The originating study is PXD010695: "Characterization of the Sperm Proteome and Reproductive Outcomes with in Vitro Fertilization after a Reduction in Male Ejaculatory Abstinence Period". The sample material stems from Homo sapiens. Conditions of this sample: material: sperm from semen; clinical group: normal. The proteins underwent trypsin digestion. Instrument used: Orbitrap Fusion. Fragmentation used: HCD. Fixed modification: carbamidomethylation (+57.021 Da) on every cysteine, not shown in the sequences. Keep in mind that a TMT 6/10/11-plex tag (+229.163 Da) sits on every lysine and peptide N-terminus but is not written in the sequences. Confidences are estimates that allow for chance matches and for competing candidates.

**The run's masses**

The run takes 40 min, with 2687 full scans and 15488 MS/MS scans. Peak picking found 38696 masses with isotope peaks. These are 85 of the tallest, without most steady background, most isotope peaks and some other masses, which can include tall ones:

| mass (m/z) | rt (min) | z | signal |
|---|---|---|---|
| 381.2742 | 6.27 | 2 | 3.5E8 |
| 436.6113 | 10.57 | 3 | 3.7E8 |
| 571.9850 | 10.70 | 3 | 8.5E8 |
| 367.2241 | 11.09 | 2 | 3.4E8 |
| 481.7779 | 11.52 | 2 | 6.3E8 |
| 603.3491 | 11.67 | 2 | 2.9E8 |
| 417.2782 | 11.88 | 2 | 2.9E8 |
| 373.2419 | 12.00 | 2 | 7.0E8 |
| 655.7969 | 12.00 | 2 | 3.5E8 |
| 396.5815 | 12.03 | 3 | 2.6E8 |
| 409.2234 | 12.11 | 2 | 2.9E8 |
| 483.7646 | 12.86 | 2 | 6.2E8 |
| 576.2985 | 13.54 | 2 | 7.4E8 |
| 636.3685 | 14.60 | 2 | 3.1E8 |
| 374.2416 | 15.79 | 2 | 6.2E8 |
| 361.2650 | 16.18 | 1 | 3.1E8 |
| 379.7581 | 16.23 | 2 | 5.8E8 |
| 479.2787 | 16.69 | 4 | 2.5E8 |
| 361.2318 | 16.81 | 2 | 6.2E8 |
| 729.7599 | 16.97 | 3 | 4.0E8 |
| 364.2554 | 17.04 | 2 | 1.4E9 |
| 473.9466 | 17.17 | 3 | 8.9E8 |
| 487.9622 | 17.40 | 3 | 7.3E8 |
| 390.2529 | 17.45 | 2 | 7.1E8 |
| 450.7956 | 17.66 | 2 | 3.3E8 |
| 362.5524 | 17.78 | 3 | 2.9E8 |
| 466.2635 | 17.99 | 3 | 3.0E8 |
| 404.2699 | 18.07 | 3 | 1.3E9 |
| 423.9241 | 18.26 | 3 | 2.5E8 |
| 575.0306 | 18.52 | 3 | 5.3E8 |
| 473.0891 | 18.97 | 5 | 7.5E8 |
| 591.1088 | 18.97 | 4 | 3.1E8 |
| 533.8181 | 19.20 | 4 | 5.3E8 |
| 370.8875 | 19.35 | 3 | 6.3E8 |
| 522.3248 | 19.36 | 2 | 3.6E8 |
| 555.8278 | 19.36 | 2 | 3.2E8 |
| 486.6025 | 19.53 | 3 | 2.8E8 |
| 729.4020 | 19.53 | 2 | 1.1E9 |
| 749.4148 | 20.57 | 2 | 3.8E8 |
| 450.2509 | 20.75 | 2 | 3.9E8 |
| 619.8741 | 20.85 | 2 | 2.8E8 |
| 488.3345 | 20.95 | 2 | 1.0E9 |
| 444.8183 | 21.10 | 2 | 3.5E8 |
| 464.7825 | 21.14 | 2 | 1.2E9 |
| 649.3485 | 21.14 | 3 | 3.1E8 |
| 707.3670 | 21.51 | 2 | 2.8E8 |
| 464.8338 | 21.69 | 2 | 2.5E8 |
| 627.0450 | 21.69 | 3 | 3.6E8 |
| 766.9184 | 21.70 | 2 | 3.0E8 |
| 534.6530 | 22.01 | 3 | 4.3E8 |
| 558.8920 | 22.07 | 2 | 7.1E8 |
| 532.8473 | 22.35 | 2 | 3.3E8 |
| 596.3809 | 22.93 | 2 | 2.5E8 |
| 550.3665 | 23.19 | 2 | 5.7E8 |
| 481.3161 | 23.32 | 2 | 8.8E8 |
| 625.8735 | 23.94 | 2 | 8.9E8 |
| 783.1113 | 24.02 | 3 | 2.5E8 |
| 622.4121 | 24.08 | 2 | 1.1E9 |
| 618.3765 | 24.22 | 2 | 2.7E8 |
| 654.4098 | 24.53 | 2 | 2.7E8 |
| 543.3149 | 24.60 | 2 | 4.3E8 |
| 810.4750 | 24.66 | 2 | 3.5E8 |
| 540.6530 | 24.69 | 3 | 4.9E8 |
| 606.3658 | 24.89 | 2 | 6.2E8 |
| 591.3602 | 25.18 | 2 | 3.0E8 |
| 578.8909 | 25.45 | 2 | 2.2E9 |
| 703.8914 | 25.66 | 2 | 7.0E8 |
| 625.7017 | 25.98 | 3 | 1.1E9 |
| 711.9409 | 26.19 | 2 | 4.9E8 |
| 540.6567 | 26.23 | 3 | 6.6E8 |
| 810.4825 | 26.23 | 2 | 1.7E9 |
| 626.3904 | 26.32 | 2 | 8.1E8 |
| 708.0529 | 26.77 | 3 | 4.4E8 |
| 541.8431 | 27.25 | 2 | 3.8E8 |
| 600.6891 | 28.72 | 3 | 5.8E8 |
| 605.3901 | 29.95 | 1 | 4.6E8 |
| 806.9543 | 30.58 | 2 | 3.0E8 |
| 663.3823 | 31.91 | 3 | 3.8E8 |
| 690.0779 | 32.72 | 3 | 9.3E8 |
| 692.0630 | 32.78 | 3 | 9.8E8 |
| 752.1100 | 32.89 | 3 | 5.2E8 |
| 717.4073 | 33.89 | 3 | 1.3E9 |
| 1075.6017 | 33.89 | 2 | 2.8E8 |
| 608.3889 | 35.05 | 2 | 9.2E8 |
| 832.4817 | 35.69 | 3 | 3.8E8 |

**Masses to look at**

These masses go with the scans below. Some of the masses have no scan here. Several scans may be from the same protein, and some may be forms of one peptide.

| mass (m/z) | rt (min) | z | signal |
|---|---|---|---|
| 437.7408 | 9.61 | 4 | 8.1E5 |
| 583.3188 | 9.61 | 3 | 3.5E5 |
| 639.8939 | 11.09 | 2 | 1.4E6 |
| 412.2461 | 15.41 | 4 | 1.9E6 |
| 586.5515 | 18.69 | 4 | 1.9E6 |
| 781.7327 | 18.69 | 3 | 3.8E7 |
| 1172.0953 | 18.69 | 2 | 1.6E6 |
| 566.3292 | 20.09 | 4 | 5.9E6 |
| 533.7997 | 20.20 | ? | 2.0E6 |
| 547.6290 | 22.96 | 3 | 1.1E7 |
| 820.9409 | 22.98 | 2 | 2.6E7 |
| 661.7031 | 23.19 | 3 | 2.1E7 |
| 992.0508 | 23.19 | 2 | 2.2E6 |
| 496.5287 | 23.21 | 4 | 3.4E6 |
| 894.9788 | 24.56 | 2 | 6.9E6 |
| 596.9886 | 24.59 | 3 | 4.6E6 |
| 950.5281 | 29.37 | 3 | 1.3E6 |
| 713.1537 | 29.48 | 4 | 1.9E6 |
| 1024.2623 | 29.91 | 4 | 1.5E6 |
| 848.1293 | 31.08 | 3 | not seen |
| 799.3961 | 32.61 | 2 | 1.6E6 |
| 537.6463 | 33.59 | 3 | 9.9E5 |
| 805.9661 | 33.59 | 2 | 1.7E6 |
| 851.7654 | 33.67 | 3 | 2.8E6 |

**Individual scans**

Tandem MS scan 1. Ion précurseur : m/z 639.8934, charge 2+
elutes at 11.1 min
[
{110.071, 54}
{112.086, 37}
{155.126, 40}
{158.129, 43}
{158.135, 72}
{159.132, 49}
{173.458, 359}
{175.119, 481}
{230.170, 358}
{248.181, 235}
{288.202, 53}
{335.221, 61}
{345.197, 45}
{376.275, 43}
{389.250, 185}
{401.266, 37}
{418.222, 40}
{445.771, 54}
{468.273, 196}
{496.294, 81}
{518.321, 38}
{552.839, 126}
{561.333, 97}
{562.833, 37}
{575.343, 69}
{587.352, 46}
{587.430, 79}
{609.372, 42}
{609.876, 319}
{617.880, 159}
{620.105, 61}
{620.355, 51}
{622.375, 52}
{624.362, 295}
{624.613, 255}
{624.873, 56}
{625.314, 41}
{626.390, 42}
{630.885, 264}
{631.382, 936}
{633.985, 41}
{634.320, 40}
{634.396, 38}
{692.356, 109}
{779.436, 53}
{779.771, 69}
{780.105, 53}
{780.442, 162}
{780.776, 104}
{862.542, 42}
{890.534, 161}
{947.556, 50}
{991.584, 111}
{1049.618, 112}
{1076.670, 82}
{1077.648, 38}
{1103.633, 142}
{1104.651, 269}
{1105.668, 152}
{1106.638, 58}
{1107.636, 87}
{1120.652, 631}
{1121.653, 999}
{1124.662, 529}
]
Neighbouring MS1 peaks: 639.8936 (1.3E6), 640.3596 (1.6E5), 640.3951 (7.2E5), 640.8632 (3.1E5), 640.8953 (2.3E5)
Interpreted peaks: 175.119 y1 +R, 288.202 y2 +L, 389.250 y3 +T, 692.356 y6 +SSE, 587.430 b1 +K, 890.534 b4 +SSE, 445.771 b4²⁺, 991.584 b5 +T, 496.294 b5²⁺, 552.839 b6²⁺ +L, 862.542 a4, 630.885 p-H2O²⁺, 631.382 p-NH3²⁺, 112.086 immonium R-NH3, 230.170 intact tag
Peptide candidates:
  KSSETLR: 0.65
From: 2',3'-cyclic-nucleotide 3'-phosphodiesterase (CNP, P09543), if the peptide is right

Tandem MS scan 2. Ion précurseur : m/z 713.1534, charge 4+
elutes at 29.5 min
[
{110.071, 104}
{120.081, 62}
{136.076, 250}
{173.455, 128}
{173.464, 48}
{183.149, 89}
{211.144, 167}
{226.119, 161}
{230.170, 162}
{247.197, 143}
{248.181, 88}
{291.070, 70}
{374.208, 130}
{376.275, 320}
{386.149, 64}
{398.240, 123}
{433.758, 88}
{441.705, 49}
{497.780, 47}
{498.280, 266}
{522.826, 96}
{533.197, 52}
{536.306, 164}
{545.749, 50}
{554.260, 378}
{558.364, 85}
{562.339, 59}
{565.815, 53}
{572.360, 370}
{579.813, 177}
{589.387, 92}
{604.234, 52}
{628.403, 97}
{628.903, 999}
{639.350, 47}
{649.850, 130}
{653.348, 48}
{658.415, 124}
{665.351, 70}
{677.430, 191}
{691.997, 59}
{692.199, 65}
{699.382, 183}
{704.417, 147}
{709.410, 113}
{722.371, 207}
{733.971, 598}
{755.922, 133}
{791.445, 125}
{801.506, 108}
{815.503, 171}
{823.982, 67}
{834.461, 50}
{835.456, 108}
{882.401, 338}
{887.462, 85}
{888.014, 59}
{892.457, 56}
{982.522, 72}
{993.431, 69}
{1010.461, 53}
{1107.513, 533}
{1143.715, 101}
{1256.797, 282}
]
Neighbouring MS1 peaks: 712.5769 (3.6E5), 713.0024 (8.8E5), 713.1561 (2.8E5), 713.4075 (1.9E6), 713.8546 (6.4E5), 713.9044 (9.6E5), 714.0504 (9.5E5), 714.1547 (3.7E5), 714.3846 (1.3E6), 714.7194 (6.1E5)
Interpreted peaks: 376.275 y1 +K, 536.306 y2 +C, 665.351 y3 +E, 722.371 y4 +G, 882.401 y5 +C, 441.705 y5²⁺, 1010.461 y6 +Q, 1107.513 y7 +P, 554.260 y7²⁺, 522.826 b6²⁺, 1143.715 b7 +V, 572.360 b7²⁺, 1256.797 b8 +I, 628.903 b8²⁺, 677.430 b9²⁺ +P, 733.971 b10²⁺ +L, 815.503 b11²⁺ +Y, 993.431 y6-NH3, 545.749 y7-NH3²⁺, 183.149 int. IP-CO, 211.144 int. IP, 226.119 int. PQ, 374.208 int. PLY, 386.149 int. PQC, 136.076 immonium Y, 230.170 intact tag
Peptide candidates:
  LKAGDTVIPLYIPQCGECK: 0.99
From: Alcohol dehydrogenase class-3 (ADH5, P11766)

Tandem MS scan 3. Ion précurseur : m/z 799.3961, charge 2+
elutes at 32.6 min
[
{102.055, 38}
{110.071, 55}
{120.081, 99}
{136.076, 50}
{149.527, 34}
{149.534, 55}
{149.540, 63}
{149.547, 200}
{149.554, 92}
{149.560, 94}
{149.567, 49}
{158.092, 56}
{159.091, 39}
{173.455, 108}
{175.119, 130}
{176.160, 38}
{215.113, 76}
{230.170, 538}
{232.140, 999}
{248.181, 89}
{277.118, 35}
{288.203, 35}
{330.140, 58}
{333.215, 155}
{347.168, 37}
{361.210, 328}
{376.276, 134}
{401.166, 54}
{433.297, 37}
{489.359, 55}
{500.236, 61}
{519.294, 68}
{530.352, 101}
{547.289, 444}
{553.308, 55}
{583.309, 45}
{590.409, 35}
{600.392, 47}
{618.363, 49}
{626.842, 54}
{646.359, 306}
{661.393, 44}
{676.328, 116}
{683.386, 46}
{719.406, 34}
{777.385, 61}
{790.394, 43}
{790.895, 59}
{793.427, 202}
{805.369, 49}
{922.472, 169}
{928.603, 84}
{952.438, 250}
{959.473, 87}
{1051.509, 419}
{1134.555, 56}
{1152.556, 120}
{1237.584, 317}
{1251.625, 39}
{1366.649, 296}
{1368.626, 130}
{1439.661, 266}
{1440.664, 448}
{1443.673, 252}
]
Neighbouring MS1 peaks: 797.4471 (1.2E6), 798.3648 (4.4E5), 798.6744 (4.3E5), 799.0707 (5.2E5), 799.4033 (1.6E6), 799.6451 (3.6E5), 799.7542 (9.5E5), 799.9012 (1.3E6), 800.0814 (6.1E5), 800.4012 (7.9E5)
Interpreted peaks: 175.119 y1 +R, 232.140 y2 +G, 347.168 y3 +N(+0.98), 676.328 y6 +ETV, 805.369 y7 +E, 952.438 y8 +F, 1237.584 y10 +WV, 361.210 b1 +M, 547.289 b2 +W, 646.359 b3 +V, 793.427 b4 +F, 922.472 b5 +E, 1051.509 b6 +E, 1152.556 b7 +T, 1251.625 b8 +V, 1366.649 b9 +N(+0.98), 158.092 y1-NH3, 215.113 y2-NH3, 330.140 y3-NH3, 1134.555 b7-H2O, 333.215 a1, 519.294 a2, 618.363 a3, 790.394 p-H2O²⁺, 277.118 int. FE, 102.055 immonium E, 120.081 immonium F, 159.091 immonium W, 230.170 intact tag, 790.895 p-H2O²⁺+i
Peptide candidates:
  MWVFEETVN(+0.98)GR: 0.99
From: Glycerol-3-phosphate dehydrogenase 1-like protein (GPD1L, Q8N335)

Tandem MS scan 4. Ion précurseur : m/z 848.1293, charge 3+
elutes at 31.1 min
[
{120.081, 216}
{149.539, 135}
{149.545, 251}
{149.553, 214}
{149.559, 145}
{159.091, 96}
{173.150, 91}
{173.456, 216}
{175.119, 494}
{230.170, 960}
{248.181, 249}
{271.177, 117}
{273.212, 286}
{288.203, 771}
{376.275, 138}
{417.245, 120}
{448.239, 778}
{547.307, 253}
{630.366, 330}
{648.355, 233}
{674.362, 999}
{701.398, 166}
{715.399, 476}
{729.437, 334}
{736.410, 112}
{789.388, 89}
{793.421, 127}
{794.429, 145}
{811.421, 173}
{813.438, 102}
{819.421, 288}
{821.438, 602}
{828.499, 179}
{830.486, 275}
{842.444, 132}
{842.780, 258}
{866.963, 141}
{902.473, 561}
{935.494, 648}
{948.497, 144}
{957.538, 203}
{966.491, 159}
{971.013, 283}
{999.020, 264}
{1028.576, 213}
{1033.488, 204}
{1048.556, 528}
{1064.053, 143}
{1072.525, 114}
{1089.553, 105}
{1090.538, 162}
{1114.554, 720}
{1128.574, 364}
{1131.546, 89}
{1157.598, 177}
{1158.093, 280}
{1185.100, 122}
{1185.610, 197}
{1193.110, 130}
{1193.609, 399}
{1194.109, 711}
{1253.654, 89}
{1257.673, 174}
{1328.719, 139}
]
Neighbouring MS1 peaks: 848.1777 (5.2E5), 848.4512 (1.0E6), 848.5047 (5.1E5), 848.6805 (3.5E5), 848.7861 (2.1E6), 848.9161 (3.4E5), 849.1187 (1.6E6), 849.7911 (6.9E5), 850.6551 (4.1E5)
Interpreted peaks: 175.119 y1 +R, 288.203 y2 +L, 417.245 y3 +E, 828.499 y7, 957.538 y8 +E, 1028.576 y9 +A, 1257.673 y11 +TQ, 1328.719 y12 +A, 630.366 b4, 729.437 b5 +V, 830.486 b6 +T, 271.177 y2-NH3, 948.497 y17-NH3²⁺, 273.212 a1, 230.170 intact tag
Peptide candidates:
  ASLEVTQQQATQAEGQLLELR: 0.99
From: E3 ubiquitin-protein ligase TRIM65 (TRIM65, Q6PJ69)

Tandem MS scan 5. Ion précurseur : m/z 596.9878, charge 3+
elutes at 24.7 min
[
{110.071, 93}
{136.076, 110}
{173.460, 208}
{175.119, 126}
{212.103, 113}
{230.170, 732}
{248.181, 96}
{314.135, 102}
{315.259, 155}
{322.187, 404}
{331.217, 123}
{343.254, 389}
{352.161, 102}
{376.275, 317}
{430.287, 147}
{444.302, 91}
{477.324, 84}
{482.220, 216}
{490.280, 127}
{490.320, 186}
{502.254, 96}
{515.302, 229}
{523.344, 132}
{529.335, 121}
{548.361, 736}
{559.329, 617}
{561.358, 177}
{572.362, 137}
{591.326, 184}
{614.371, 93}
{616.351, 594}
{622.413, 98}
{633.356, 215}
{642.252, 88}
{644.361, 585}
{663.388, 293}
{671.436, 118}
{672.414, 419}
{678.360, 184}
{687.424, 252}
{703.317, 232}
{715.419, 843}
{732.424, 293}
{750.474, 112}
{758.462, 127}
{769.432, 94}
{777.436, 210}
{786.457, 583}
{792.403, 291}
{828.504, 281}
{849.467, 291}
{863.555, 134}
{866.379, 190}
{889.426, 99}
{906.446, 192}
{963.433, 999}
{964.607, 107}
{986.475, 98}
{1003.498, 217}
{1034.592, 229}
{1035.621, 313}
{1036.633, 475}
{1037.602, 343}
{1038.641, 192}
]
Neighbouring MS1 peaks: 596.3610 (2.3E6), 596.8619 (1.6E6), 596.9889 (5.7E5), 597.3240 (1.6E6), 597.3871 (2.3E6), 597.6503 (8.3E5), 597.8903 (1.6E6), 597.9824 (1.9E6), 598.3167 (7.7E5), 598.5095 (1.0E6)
Interpreted peaks: 175.119 y1 +R, 490.280 y4 +AML, 591.326 y5 +T, 678.360 y6 +S, 792.403 y7 +N, 906.446 y8 +N, 1003.498 y9 +P, 502.254 y9²⁺, 430.287 b2 +SL, 559.329 b3 +E, 672.414 b4 +L, 786.457 b5 +N, 889.426 y8-NH3, 986.475 y9-NH3, 769.432 b5-NH3, 758.462 a5, 230.170 intact tag
Peptide candidates:
  SLELNPNNSTAMLR: 0.98
From: Protein SGT1 homolog (SUGT1, Q9Y2Z0)

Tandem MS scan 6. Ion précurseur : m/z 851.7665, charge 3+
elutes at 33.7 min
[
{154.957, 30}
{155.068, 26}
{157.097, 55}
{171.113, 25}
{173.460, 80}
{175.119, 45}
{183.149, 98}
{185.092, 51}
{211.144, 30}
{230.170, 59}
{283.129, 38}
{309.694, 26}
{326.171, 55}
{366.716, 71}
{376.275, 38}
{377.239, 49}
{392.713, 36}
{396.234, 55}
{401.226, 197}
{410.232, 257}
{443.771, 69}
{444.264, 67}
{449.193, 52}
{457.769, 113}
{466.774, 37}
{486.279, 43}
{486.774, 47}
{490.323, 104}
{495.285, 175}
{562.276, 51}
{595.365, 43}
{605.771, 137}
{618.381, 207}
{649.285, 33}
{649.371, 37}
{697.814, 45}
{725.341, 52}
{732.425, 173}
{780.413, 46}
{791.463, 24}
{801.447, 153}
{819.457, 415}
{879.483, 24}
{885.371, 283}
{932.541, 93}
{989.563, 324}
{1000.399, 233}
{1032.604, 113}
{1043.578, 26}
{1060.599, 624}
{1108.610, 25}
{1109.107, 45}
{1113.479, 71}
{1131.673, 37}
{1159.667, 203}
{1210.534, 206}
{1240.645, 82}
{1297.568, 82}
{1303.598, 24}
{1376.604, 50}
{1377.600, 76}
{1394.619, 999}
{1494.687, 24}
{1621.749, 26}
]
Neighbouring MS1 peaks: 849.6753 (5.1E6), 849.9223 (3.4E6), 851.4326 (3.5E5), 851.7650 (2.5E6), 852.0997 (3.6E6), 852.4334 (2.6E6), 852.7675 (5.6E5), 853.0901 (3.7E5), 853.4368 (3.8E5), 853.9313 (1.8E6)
Interpreted peaks: 175.119 y1 +R, 449.193 y3 +CN, 562.276 y4 +L, 725.341 y5 +Y, 885.371 y6 +C, 1000.399 y7 +D, 1113.479 y8 +I, 1210.534 y9 +P, 605.771 y9²⁺, 1297.568 y10 +S, 649.285 y10²⁺, 1394.619 y11 +P, 697.814 y11²⁺, 1621.749 y14 +GAV, 377.239 b1 +F, 490.323 b2 +L, 618.381 b3 +Q, 732.425 b4 +N, 819.457 b5 +S, 932.541 b6 +L, 989.563 b7 +G, 1060.599 b8 +A, 1159.667 b9 +V, 1376.604 y11-H2O, 1377.600 y11-NH3, 801.447 b5-H2O, 1043.578 b8-NH3, 791.463 a5, 1032.604 a8, 1131.673 a9, 157.097 int. PS-CO, 171.113 int. LG, 183.149 int. PI-CO, 185.092 int. PS, 211.144 int. PI, 326.171 int. PID, 230.170 intact tag
Peptide candidates:
  FLQNSLGAVPSPIDCYLCNR: 0.99
From: Cystathionine gamma-lyase (CTH, P32929)

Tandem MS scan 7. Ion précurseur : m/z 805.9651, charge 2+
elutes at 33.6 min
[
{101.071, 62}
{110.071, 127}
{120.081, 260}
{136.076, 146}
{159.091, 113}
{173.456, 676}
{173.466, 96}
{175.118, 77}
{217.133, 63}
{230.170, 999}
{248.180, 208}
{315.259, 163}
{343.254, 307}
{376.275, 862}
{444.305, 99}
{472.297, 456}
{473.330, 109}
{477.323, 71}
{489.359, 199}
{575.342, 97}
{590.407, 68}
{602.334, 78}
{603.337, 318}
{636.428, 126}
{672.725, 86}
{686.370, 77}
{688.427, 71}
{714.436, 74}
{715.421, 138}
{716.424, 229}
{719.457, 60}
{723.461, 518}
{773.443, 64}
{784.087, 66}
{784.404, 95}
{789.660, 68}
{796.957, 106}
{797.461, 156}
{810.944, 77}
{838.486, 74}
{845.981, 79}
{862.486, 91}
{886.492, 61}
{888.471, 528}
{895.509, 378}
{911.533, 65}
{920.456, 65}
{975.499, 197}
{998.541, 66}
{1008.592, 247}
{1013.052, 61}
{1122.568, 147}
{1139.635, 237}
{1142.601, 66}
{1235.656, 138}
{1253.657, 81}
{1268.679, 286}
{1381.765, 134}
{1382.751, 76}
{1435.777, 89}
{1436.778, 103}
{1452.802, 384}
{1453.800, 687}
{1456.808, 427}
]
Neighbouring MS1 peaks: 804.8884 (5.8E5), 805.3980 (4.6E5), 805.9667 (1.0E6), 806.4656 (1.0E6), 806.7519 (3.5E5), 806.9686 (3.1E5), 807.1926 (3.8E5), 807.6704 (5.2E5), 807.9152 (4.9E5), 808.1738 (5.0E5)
Interpreted peaks: 376.275 y1 +K, 489.359 y2 +L, 636.428 y3 +F, 723.461 y4 +S, 838.486 y5 +D, 895.509 y6 +G, 1008.592 y7 +L, 1139.635 y8 +M, 1268.679 y9 +E, 343.254 b1 +L, 472.297 b2 +E, 603.337 b3 +M, 716.424 b4 +L, 773.443 b5 +G, 888.471 b6 +D, 975.499 b7 +S, 1122.568 b8 +F, 1235.656 b9 +L, 315.259 a1, 444.305 a2, 575.342 a3, 688.427 a4, 796.957 p-H2O²⁺, 120.081 immonium F, 230.170 intact tag, 797.461 p-H2O²⁺+i
Peptide candidates:
  LEMLGDSFLK: 0.99
From: Endoribonuclease Dicer (DICER1, Q9UPY3)

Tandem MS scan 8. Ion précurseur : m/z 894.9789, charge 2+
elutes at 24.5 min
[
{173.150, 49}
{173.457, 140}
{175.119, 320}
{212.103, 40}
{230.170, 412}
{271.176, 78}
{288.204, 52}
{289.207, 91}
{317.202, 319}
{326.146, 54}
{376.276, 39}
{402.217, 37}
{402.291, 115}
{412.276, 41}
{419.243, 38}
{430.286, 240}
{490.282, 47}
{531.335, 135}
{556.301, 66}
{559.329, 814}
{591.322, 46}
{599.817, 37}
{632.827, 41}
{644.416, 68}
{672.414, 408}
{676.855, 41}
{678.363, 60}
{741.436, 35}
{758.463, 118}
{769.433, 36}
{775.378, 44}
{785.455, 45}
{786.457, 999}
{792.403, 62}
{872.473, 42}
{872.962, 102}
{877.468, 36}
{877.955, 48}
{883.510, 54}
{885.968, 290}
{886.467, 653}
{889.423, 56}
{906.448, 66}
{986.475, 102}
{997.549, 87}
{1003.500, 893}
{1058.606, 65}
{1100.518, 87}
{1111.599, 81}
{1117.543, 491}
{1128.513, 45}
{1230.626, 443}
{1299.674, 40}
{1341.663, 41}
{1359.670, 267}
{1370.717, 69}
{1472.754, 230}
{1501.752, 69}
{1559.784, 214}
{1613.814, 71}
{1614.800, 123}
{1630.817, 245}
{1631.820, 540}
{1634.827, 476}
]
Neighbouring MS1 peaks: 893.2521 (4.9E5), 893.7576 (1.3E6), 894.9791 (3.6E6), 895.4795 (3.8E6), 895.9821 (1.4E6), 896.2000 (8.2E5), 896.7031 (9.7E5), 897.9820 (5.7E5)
The same neutral mass as scan 5, at another charge and at about the same time. Recurring here: that scan's b4, b5, y1, y4, y6, y7, y8 and y9.
Interpreted peaks: 175.119 y1 +R, 288.204 y2 +L, 419.243 y3 +M, 490.282 y4 +A, 678.363 y6 +ST, 792.403 y7 +N, 906.448 y8 +N, 1003.500 y9 +P, 1117.543 y10 +N, 1230.626 y11 +L, 1359.670 y12 +E, 1472.754 y13 +L, 317.202 b1 +S, 430.286 b2 +L, 559.329 b3 +E, 672.414 b4 +L, 786.457 b5 +N, 883.510 b6 +P, 997.549 b7 +N, 1111.599 b8 +N, 1299.674 b10 +ST, 1370.717 b11 +A, 1501.752 b12 +M, 271.176 y2-NH3, 402.217 y3-NH3, 775.378 y7-NH3, 889.423 y8-NH3, 986.475 y9-NH3, 1100.518 y10-NH3, 1341.663 y12-H2O, 412.276 b2-H2O, 769.433 b5-NH3, 289.207 a1, 402.291 a2, 531.335 a3, 644.416 a4, 758.463 a5, 885.968 p-H2O²⁺, 886.467 p-NH3²⁺, 212.103 int. NP, 326.146 int. NPN, 230.170 intact tag
Peptide candidates:
  SLELNPNNSTAMLR: 0.99
From: Protein SGT1 homolog (SUGT1, Q9Y2Z0)

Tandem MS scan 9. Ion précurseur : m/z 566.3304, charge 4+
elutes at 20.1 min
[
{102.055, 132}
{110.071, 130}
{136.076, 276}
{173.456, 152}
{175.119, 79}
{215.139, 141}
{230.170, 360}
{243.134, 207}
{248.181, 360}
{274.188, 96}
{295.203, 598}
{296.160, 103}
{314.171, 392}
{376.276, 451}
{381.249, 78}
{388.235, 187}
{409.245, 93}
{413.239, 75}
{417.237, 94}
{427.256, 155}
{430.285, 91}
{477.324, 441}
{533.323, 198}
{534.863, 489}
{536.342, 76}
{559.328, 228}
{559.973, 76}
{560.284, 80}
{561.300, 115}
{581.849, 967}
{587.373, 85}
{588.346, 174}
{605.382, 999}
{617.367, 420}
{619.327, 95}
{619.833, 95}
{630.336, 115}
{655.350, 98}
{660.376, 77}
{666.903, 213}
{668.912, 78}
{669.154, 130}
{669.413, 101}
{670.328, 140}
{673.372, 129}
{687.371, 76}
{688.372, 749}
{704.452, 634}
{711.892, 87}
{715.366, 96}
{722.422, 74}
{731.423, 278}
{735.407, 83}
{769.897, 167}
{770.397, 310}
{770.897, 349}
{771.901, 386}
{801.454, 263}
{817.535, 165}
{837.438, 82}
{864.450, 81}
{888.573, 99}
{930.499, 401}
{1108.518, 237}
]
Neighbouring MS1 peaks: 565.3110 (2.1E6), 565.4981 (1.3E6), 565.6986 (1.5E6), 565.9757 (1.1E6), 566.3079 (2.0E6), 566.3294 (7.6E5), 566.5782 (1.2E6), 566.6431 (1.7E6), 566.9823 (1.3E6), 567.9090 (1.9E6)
Interpreted peaks: 175.119 y1 +R, 274.188 y2 +V, 533.323 y7²⁺, 581.849 y8²⁺ +P, 388.235 y8³⁺, 617.367 y9²⁺ +A, 666.903 y10²⁺ +V, 731.423 y11²⁺ +E, 430.285 b2 +SI, 559.328 b3 +E, 688.372 b4 +E, 801.454 b5 +I, 930.499 b6 +E, 722.422 y11-H2O²⁺, 660.376 a4, 413.239 int. IEVA, 102.055 immonium E, 110.071 immonium H, 230.170 intact tag
Peptide candidates:
  SIEEIEVAPPKAHEVR: 0.99
From: Alcohol dehydrogenase class-3 (ADH5, P11766)

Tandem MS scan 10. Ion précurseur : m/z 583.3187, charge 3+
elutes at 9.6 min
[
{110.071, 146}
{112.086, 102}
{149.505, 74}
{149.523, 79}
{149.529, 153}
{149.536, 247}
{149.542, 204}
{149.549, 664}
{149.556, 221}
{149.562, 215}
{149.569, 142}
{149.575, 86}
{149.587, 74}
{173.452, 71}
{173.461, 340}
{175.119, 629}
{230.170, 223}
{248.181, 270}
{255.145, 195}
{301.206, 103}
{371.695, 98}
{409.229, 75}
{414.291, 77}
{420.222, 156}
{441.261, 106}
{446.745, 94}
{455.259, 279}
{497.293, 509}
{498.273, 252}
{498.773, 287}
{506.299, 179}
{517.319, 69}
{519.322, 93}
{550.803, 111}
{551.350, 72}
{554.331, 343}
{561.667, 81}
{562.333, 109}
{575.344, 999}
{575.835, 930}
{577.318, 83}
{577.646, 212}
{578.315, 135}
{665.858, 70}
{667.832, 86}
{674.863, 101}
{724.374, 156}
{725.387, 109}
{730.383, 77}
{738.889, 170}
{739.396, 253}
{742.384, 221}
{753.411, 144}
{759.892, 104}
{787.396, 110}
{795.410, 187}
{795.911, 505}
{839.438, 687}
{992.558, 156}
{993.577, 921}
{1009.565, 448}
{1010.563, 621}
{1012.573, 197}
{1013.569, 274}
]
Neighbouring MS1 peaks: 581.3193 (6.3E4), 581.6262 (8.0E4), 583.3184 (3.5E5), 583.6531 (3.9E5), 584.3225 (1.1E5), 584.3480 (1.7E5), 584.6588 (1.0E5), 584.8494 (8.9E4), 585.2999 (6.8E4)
Interpreted peaks: 175.119 y1 +R, 742.384 y7, 371.695 y7²⁺, 839.438 y8 +P, 420.222 y8²⁺, 498.273 y9²⁺ +R, 667.832 y12²⁺ +HSD, 724.374 y13²⁺ +L, 301.206 b1 +A, 414.291 b2 +L, 551.350 b3 +H, 753.411 b5 +SD, 455.259 b6²⁺ +R, 674.863 b11²⁺, 738.889 b12²⁺ +Q, 255.145 y2-NH3, 446.745 b6-NH3²⁺, 665.858 b11-H2O²⁺, 730.383 b12-NH3²⁺, 577.318 p-H2O³⁺, 577.646 p-NH3³⁺, 110.071 immonium H, 112.086 immonium R-NH3, 230.170 intact tag, 498.773 y9²⁺+i, 739.396 b12²⁺+i
Peptide candidates:
  ALHSDRPPSASQPR: 0.99
From: von Willebrand factor A domain-containing protein 5A (VWA5A, O00534)

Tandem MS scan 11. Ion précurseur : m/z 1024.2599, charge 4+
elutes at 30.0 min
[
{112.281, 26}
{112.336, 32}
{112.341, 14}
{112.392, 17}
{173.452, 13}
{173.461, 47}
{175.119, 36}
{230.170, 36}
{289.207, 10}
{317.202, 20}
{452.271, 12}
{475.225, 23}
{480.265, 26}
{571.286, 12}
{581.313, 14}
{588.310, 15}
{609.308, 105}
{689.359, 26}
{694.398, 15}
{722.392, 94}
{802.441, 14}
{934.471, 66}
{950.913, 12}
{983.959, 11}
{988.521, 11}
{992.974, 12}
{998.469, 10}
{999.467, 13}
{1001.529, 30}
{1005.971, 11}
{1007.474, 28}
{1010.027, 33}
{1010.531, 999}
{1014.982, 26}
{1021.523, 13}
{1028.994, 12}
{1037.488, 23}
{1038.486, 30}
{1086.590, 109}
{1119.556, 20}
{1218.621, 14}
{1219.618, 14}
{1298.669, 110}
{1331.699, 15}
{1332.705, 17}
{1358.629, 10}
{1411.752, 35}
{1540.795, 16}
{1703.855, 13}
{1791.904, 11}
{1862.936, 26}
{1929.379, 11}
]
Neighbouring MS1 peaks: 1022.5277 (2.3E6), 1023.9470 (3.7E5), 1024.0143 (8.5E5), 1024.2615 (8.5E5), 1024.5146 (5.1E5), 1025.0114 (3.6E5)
Interpreted peaks: none made
Peptide candidates: unidentified

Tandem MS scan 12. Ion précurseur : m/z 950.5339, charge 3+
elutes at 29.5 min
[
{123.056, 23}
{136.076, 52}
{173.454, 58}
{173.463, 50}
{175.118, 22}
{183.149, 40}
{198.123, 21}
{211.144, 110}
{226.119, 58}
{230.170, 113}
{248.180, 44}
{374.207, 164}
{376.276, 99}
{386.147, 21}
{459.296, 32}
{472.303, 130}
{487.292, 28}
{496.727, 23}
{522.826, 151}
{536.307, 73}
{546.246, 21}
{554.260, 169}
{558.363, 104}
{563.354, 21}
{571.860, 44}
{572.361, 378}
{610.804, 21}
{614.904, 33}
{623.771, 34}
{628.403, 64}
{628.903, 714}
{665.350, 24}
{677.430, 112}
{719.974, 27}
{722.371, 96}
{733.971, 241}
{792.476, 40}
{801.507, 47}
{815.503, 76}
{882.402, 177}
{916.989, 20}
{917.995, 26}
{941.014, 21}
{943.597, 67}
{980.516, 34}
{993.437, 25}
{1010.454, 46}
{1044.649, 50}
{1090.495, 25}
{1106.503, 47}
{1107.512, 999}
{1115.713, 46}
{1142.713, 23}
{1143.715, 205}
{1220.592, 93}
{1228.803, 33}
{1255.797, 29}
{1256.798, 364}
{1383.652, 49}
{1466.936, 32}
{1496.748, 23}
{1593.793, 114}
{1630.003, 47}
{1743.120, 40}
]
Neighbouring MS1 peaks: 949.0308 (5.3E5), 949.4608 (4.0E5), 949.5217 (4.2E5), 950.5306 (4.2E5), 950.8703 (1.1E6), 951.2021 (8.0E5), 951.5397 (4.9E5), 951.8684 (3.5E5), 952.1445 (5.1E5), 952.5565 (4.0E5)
The same neutral mass as scan 2, in a different charge state and at about the same time. The peaks in common include scan 2's y1, y2, y3, y4, y5, y6, y7 and y7²⁺.
Interpreted peaks: 376.276 y1 +K, 536.307 y2 +C, 665.350 y3 +E, 722.371 y4 +G, 882.402 y5 +C, 1010.454 y6 +Q, 1107.512 y7 +P, 554.260 y7²⁺, 1220.592 y8 +I, 610.804 y8²⁺, 1383.652 y9 +Y, 1496.748 y10 +L, 1593.793 y11 +P, 943.597 b5, 472.303 b5²⁺, 1044.649 b6 +T, 522.826 b6²⁺, 1143.715 b7 +V, 572.361 b7²⁺, 1256.798 b8 +I, 628.903 b8²⁺, 677.430 b9²⁺ +P, 1466.936 b10 +L, 733.971 b10²⁺, 1630.003 b11 +Y, 815.503 b11²⁺, 993.437 y6-NH3, 496.727 y6-H2O²⁺, 1090.495 y7-NH3, 563.354 b7-H2O²⁺, 1115.713 a7, 1228.803 a8, 183.149 int. IP-CO, 198.123 int. PQ-CO, 211.144 int. IP, 226.119 int. PQ, 374.207 int. PLY, 386.147 int. PQC, 487.292 int. IPLY, 136.076 immonium Y, 230.170 intact tag
Peptide candidates:
  LKAGDTVIPLYIPQCGECK: 0.99
From: Alcohol dehydrogenase class-3 (ADH5, P11766)

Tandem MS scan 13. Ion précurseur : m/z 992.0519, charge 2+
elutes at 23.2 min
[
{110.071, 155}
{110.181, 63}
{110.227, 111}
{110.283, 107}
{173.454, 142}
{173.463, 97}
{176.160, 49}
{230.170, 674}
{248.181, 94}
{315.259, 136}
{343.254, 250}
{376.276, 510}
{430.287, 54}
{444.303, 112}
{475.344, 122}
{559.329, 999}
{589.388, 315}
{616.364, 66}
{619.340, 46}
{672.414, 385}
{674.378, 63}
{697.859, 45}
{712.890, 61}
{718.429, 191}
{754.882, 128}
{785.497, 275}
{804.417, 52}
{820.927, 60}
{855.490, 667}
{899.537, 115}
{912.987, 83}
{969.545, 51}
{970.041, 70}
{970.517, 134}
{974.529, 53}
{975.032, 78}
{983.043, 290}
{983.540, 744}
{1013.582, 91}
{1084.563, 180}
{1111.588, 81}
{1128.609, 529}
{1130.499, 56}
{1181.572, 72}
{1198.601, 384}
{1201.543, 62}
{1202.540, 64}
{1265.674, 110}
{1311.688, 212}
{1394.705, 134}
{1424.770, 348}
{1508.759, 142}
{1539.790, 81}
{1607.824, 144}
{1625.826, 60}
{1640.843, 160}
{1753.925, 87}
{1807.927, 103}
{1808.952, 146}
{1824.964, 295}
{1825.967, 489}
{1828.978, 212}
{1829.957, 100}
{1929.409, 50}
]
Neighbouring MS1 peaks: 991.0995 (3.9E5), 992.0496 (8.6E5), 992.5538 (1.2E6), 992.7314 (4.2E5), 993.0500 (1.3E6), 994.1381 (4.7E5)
Interpreted peaks: 376.276 y1 +K, 475.344 y2 +V, 589.388 y3 +N, 718.429 y4 +E, 855.490 y5 +H, 970.517 y6 +D, 1084.563 y7 +N, 1198.601 y8 +N, 1311.688 y9 +I, 1424.770 y10 +I, 712.890 y10²⁺, 1539.790 y11 +D, 1640.843 y12 +T, 820.927 y12²⁺, 343.254 b1 +L, 444.303 b2 +T, 559.329 b3 +D, 672.414 b4 +I, 785.497 b5 +I, 899.537 b6 +N, 1013.582 b7 +N, 1128.609 b8 +D, 1265.674 b9 +H, 1394.705 b10 +E, 697.859 b10²⁺, 1508.759 b11 +N, 754.882 b11²⁺, 1607.824 b12 +V, 804.417 b12²⁺, 1181.572 y8-NH3, 1111.588 b8-NH3, 315.259 a1, 983.043 p-H2O²⁺, 983.540 p-NH3²⁺, 110.071 immonium H, 230.170 intact tag
Peptide candidates:
  LTDIINNDHENVK: 0.99
From: Glycerol-3-phosphate dehydrogenase 1-like protein (GPD1L, Q8N335)

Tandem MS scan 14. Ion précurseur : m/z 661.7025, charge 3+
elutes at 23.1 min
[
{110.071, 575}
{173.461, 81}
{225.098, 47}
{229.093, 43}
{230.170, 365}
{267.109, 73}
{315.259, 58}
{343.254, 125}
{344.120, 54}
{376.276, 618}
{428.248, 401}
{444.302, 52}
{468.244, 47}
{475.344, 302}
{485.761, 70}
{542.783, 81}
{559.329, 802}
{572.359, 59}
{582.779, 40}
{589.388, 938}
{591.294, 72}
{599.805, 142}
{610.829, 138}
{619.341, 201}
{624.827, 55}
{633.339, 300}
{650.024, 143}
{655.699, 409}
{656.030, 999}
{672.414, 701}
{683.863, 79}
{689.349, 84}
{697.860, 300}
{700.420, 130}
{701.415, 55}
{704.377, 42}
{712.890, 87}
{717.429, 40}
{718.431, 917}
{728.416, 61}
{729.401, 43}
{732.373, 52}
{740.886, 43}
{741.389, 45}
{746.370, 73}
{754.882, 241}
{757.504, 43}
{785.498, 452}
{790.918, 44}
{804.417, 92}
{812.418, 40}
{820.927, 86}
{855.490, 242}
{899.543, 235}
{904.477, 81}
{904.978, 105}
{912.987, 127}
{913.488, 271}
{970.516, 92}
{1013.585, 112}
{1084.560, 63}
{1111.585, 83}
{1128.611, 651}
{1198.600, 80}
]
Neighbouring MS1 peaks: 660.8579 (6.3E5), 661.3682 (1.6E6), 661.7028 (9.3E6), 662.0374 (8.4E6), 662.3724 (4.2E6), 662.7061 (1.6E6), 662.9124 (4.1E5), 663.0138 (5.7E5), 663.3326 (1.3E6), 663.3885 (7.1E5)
The same neutral mass as scan 13, in a different charge state and at about the same time. Shared peaks include scan 13's y3, y4, y5, y6, y7, y8, y10²⁺ and y12²⁺.
Interpreted peaks: 376.276 y1 +K, 475.344 y2 +V, 589.388 y3 +N, 718.431 y4 +E, 855.490 y5 +H, 428.248 y5²⁺, 970.516 y6 +D, 485.761 y6²⁺, 1084.560 y7 +N, 542.783 y7²⁺, 1198.600 y8 +N, 599.805 y8²⁺, 712.890 y10²⁺ +II, 820.927 y12²⁺ +TD, 343.254 b1 +L, 444.302 b2 +T, 559.329 b3 +D, 672.414 b4 +I, 785.498 b5 +I, 899.543 b6 +N, 1013.585 b7 +N, 1128.611 b8 +D, 633.339 b9²⁺ +H, 697.860 b10²⁺ +E, 754.882 b11²⁺ +N, 804.417 b12²⁺ +V, 572.359 y3-NH3, 700.420 y4-H2O, 591.294 y8-NH3²⁺, 704.377 y10-NH3²⁺, 812.418 y12-NH3²⁺, 1111.585 b8-NH3, 624.827 b9-NH3²⁺, 689.349 b10-NH3²⁺, 746.370 b11-NH3²⁺, 315.259 a1, 757.504 a5, 655.699 p-H2O³⁺, 656.030 p-NH3³⁺, 229.093 int. NN, 267.109 int. HE, 344.120 int. NND, 110.071 immonium H, 230.170 intact tag
Peptide candidates:
  LTDIINNDHENVK: 0.99
From: Glycerol-3-phosphate dehydrogenase 1-like protein (GPD1L, Q8N335)

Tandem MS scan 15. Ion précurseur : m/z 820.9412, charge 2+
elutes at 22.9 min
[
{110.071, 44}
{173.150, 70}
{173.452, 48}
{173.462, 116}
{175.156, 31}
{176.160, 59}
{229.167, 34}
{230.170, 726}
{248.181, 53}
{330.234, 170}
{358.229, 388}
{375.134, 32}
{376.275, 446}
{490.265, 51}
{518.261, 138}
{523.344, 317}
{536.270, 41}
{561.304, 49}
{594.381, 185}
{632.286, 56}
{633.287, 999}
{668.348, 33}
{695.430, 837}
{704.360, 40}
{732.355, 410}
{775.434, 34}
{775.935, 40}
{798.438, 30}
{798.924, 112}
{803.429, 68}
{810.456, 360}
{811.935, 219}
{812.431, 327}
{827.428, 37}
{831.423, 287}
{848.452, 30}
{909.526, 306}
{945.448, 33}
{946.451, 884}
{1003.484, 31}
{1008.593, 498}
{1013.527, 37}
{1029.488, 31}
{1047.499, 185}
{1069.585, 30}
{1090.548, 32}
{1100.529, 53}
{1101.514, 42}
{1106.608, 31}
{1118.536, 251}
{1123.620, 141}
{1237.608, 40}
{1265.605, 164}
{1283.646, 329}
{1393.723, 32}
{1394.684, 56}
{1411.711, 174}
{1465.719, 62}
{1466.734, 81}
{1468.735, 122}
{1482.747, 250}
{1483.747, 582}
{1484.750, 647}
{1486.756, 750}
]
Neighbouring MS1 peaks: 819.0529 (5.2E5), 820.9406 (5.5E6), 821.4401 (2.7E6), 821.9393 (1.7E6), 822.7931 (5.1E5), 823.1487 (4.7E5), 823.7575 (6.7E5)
Interpreted peaks: 376.275 y1 +K, 523.344 y2 +F, 594.381 y3 +A, 695.430 y4 +T, 810.456 y5 +D, 909.526 y6 +V, 1008.593 y7 +V, 1123.620 y8 +D, 1283.646 y9 +C, 358.229 b1 +Q, 518.261 b2 +C, 633.287 b3 +D, 732.355 b4 +V, 831.423 b5 +V, 946.451 b6 +D, 1047.499 b7 +T, 1118.536 b8 +A, 1265.605 b9 +F, 1029.488 b7-H2O, 1100.529 b8-H2O, 1101.514 b8-NH3, 330.234 a1, 490.265 a2, 704.360 a4, 803.429 a5, 1090.548 a8, 1237.608 a9, 811.935 p-H2O²⁺, 812.431 p-NH3²⁺, 375.134 int. CDV, 230.170 intact tag
Peptide candidates:
  QCDVVDTAFK: 0.99
From: Tektin-1 (TEKT1, Q969V4)

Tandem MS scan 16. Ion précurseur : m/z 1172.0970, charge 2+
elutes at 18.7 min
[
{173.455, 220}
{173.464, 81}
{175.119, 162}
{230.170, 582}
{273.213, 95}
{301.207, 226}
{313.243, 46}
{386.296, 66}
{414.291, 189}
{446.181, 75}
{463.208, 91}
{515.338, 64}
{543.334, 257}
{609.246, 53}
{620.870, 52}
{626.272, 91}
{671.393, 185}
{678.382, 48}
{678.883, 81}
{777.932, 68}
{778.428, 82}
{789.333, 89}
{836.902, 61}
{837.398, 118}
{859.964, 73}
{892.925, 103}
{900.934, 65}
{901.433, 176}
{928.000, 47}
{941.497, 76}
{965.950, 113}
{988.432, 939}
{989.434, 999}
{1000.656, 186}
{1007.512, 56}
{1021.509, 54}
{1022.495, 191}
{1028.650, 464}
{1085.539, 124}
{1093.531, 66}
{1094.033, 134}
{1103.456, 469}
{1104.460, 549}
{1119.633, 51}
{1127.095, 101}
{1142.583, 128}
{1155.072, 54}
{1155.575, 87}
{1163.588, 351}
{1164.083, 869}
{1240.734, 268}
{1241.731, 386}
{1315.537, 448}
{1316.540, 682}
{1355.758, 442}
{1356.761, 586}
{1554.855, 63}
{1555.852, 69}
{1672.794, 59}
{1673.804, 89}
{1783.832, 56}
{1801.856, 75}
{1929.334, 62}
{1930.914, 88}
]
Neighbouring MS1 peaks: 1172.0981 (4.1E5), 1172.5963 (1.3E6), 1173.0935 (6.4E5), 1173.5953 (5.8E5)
Interpreted peaks: 175.119 y1 +R, 463.208 y3 +CQ, 626.272 y4 +Y, 789.333 y5 +Y, 988.432 y7 +AQ, 1103.456 y8 +D, 1315.537 y10 +PD, 1672.794 y11 +K, 836.902 y11²⁺, 900.934 y12²⁺ +Q, 301.207 b1 +A, 414.291 b2 +L, 543.334 b3 +E, 671.393 b4 +Q, 1028.650 b5 +K, 1240.734 b7 +PD, 620.870 b7²⁺, 1355.758 b8 +D, 678.382 b8²⁺, 1554.855 b10 +AQ, 777.932 b10²⁺, 446.181 y3-NH3, 609.246 y4-NH3, 1783.832 y12-NH3, 273.213 a1, 386.296 a2, 515.338 a3, 1000.656 a5, 1163.588 p-NH3²⁺, 230.170 intact tag, 778.428 b10²⁺+i, 837.398 y11²⁺+i, 989.434 y7+i, 1104.460 y8+i, 1164.083 p-NH3²⁺+i, 1241.731 b7+i, 1316.540 y10+i, 1356.761 b8+i, 1555.852 b10+i, 1673.804 y11+i
Peptide candidates:
  ALEQKPDDAQYYCQR: 0.99
From: Protein SGT1 homolog (SUGT1, Q9Y2Z0)

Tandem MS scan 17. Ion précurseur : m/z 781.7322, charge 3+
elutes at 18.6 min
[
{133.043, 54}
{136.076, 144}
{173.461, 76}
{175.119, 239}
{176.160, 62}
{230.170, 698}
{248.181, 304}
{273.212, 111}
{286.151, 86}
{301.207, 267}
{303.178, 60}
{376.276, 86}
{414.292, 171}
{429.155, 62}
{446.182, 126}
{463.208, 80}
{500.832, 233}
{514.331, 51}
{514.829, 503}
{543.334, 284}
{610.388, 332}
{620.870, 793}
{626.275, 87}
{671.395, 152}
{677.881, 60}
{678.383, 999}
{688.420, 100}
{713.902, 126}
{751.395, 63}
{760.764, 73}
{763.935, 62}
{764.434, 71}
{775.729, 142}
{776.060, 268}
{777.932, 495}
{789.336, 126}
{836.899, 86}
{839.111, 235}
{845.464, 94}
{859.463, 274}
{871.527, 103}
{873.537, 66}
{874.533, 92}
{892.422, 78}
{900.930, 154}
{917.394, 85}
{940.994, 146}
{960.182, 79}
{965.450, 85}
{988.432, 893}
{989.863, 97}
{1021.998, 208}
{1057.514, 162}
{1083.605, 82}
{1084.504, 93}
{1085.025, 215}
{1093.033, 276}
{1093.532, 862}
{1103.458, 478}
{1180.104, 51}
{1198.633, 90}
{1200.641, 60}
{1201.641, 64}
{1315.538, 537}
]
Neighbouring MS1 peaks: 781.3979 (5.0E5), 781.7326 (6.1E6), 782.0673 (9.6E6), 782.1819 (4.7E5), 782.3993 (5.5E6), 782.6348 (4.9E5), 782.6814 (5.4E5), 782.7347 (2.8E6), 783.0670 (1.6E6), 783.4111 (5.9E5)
The same neutral mass as scan 16, at another charge and at about the same time. Recurring here: that scan's y3, y4, y5, y7, y8, y10, y11²⁺ and y12²⁺.
Interpreted peaks: 175.119 y1 +R, 303.178 y2 +Q, 463.208 y3 +C, 626.275 y4 +Y, 789.336 y5 +Y, 917.394 y6 +Q, 988.432 y7 +A, 1103.458 y8 +D, 1315.538 y10 +PD, 836.899 y11²⁺ +K, 900.930 y12²⁺ +Q, 965.450 y13²⁺ +E, 1021.998 y14²⁺ +L, 301.207 b1 +A, 414.292 b2 +L, 543.334 b3 +E, 671.395 b4 +Q, 514.829 b5²⁺ +K, 620.870 b7²⁺ +PD, 678.383 b8²⁺ +D, 713.902 b9²⁺ +A, 777.932 b10²⁺ +Q, 859.463 b11²⁺ +Y, 940.994 b12²⁺ +Y, 286.151 y2-NH3, 446.182 y3-NH3, 892.422 y12-NH3²⁺, 273.212 a1, 775.729 p-H2O³⁺, 776.060 p-NH3³⁺, 133.043 immonium C(cam), 136.076 immonium Y, 230.170 intact tag
Peptide candidates:
  ALEQKPDDAQYYCQR: 0.99
From: Protein SGT1 homolog (SUGT1, Q9Y2Z0)

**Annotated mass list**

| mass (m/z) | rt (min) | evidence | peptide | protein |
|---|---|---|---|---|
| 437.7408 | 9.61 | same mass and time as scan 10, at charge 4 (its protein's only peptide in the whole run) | ALHSDRPPSASQPR | VWA5A (rests on one peptide) |
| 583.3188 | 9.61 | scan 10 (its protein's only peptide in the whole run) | ALHSDRPPSASQPR | VWA5A (rests on one peptide) |
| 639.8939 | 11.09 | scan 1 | KSSETLR (uncertain) | CNP, if the peptide is right |
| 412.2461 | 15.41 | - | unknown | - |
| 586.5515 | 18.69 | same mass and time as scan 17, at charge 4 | ALEQKPDDAQYYCQR | SUGT1 |
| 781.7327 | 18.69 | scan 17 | ALEQKPDDAQYYCQR | SUGT1 |
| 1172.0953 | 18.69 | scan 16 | ALEQKPDDAQYYCQR | SUGT1 |
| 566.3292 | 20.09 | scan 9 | SIEEIEVAPPKAHEVR | ADH5 |
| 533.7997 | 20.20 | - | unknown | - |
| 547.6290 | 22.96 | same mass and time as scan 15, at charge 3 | QCDVVDTAFK | TEKT1 |
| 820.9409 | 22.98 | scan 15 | QCDVVDTAFK | TEKT1 |
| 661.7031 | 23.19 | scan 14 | LTDIINNDHENVK | GPD1L |
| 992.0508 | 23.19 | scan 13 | LTDIINNDHENVK | GPD1L |
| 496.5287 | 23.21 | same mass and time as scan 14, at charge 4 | LTDIINNDHENVK | GPD1L |
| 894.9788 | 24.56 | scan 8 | SLELNPNNSTAMLR | SUGT1 |
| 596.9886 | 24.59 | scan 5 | SLELNPNNSTAMLR | SUGT1 |
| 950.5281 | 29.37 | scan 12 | LKAGDTVIPLYIPQCGECK | ADH5 |
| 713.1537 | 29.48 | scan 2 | LKAGDTVIPLYIPQCGECK | ADH5 |
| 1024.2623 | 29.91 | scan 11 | unknown | - |
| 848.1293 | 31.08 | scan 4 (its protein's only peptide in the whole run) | ASLEVTQQQATQAEGQLLELR | TRIM65 (rests on one peptide) |
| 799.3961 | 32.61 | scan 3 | MWVFEETVN(+0.98)GR | GPD1L |
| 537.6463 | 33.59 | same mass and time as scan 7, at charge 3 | LEMLGDSFLK | DICER1 |
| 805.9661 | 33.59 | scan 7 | LEMLGDSFLK | DICER1 |
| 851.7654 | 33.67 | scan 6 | FLQNSLGAVPSPIDCYLCNR | CTH |

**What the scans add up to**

- Scans 2, 9 and 12: 2 peptides of Alcohol dehydrogenase class-3 (ADH5, P11766). These scans cover residues 21-36 and 83-101 of its 374 residues.
- Scans 3, 13 and 14: 2 peptides of Glycerol-3-phosphate dehydrogenase 1-like protein (GPD1L, Q8N335). These scans cover residues 40-50 and 52-64 of its 351 residues.
- Scans 5, 8, 16 and 17: 2 peptides of Protein SGT1 homolog (SUGT1, Q9Y2Z0). These scans cover residues 37-51 and 71-84 of its 365 residues.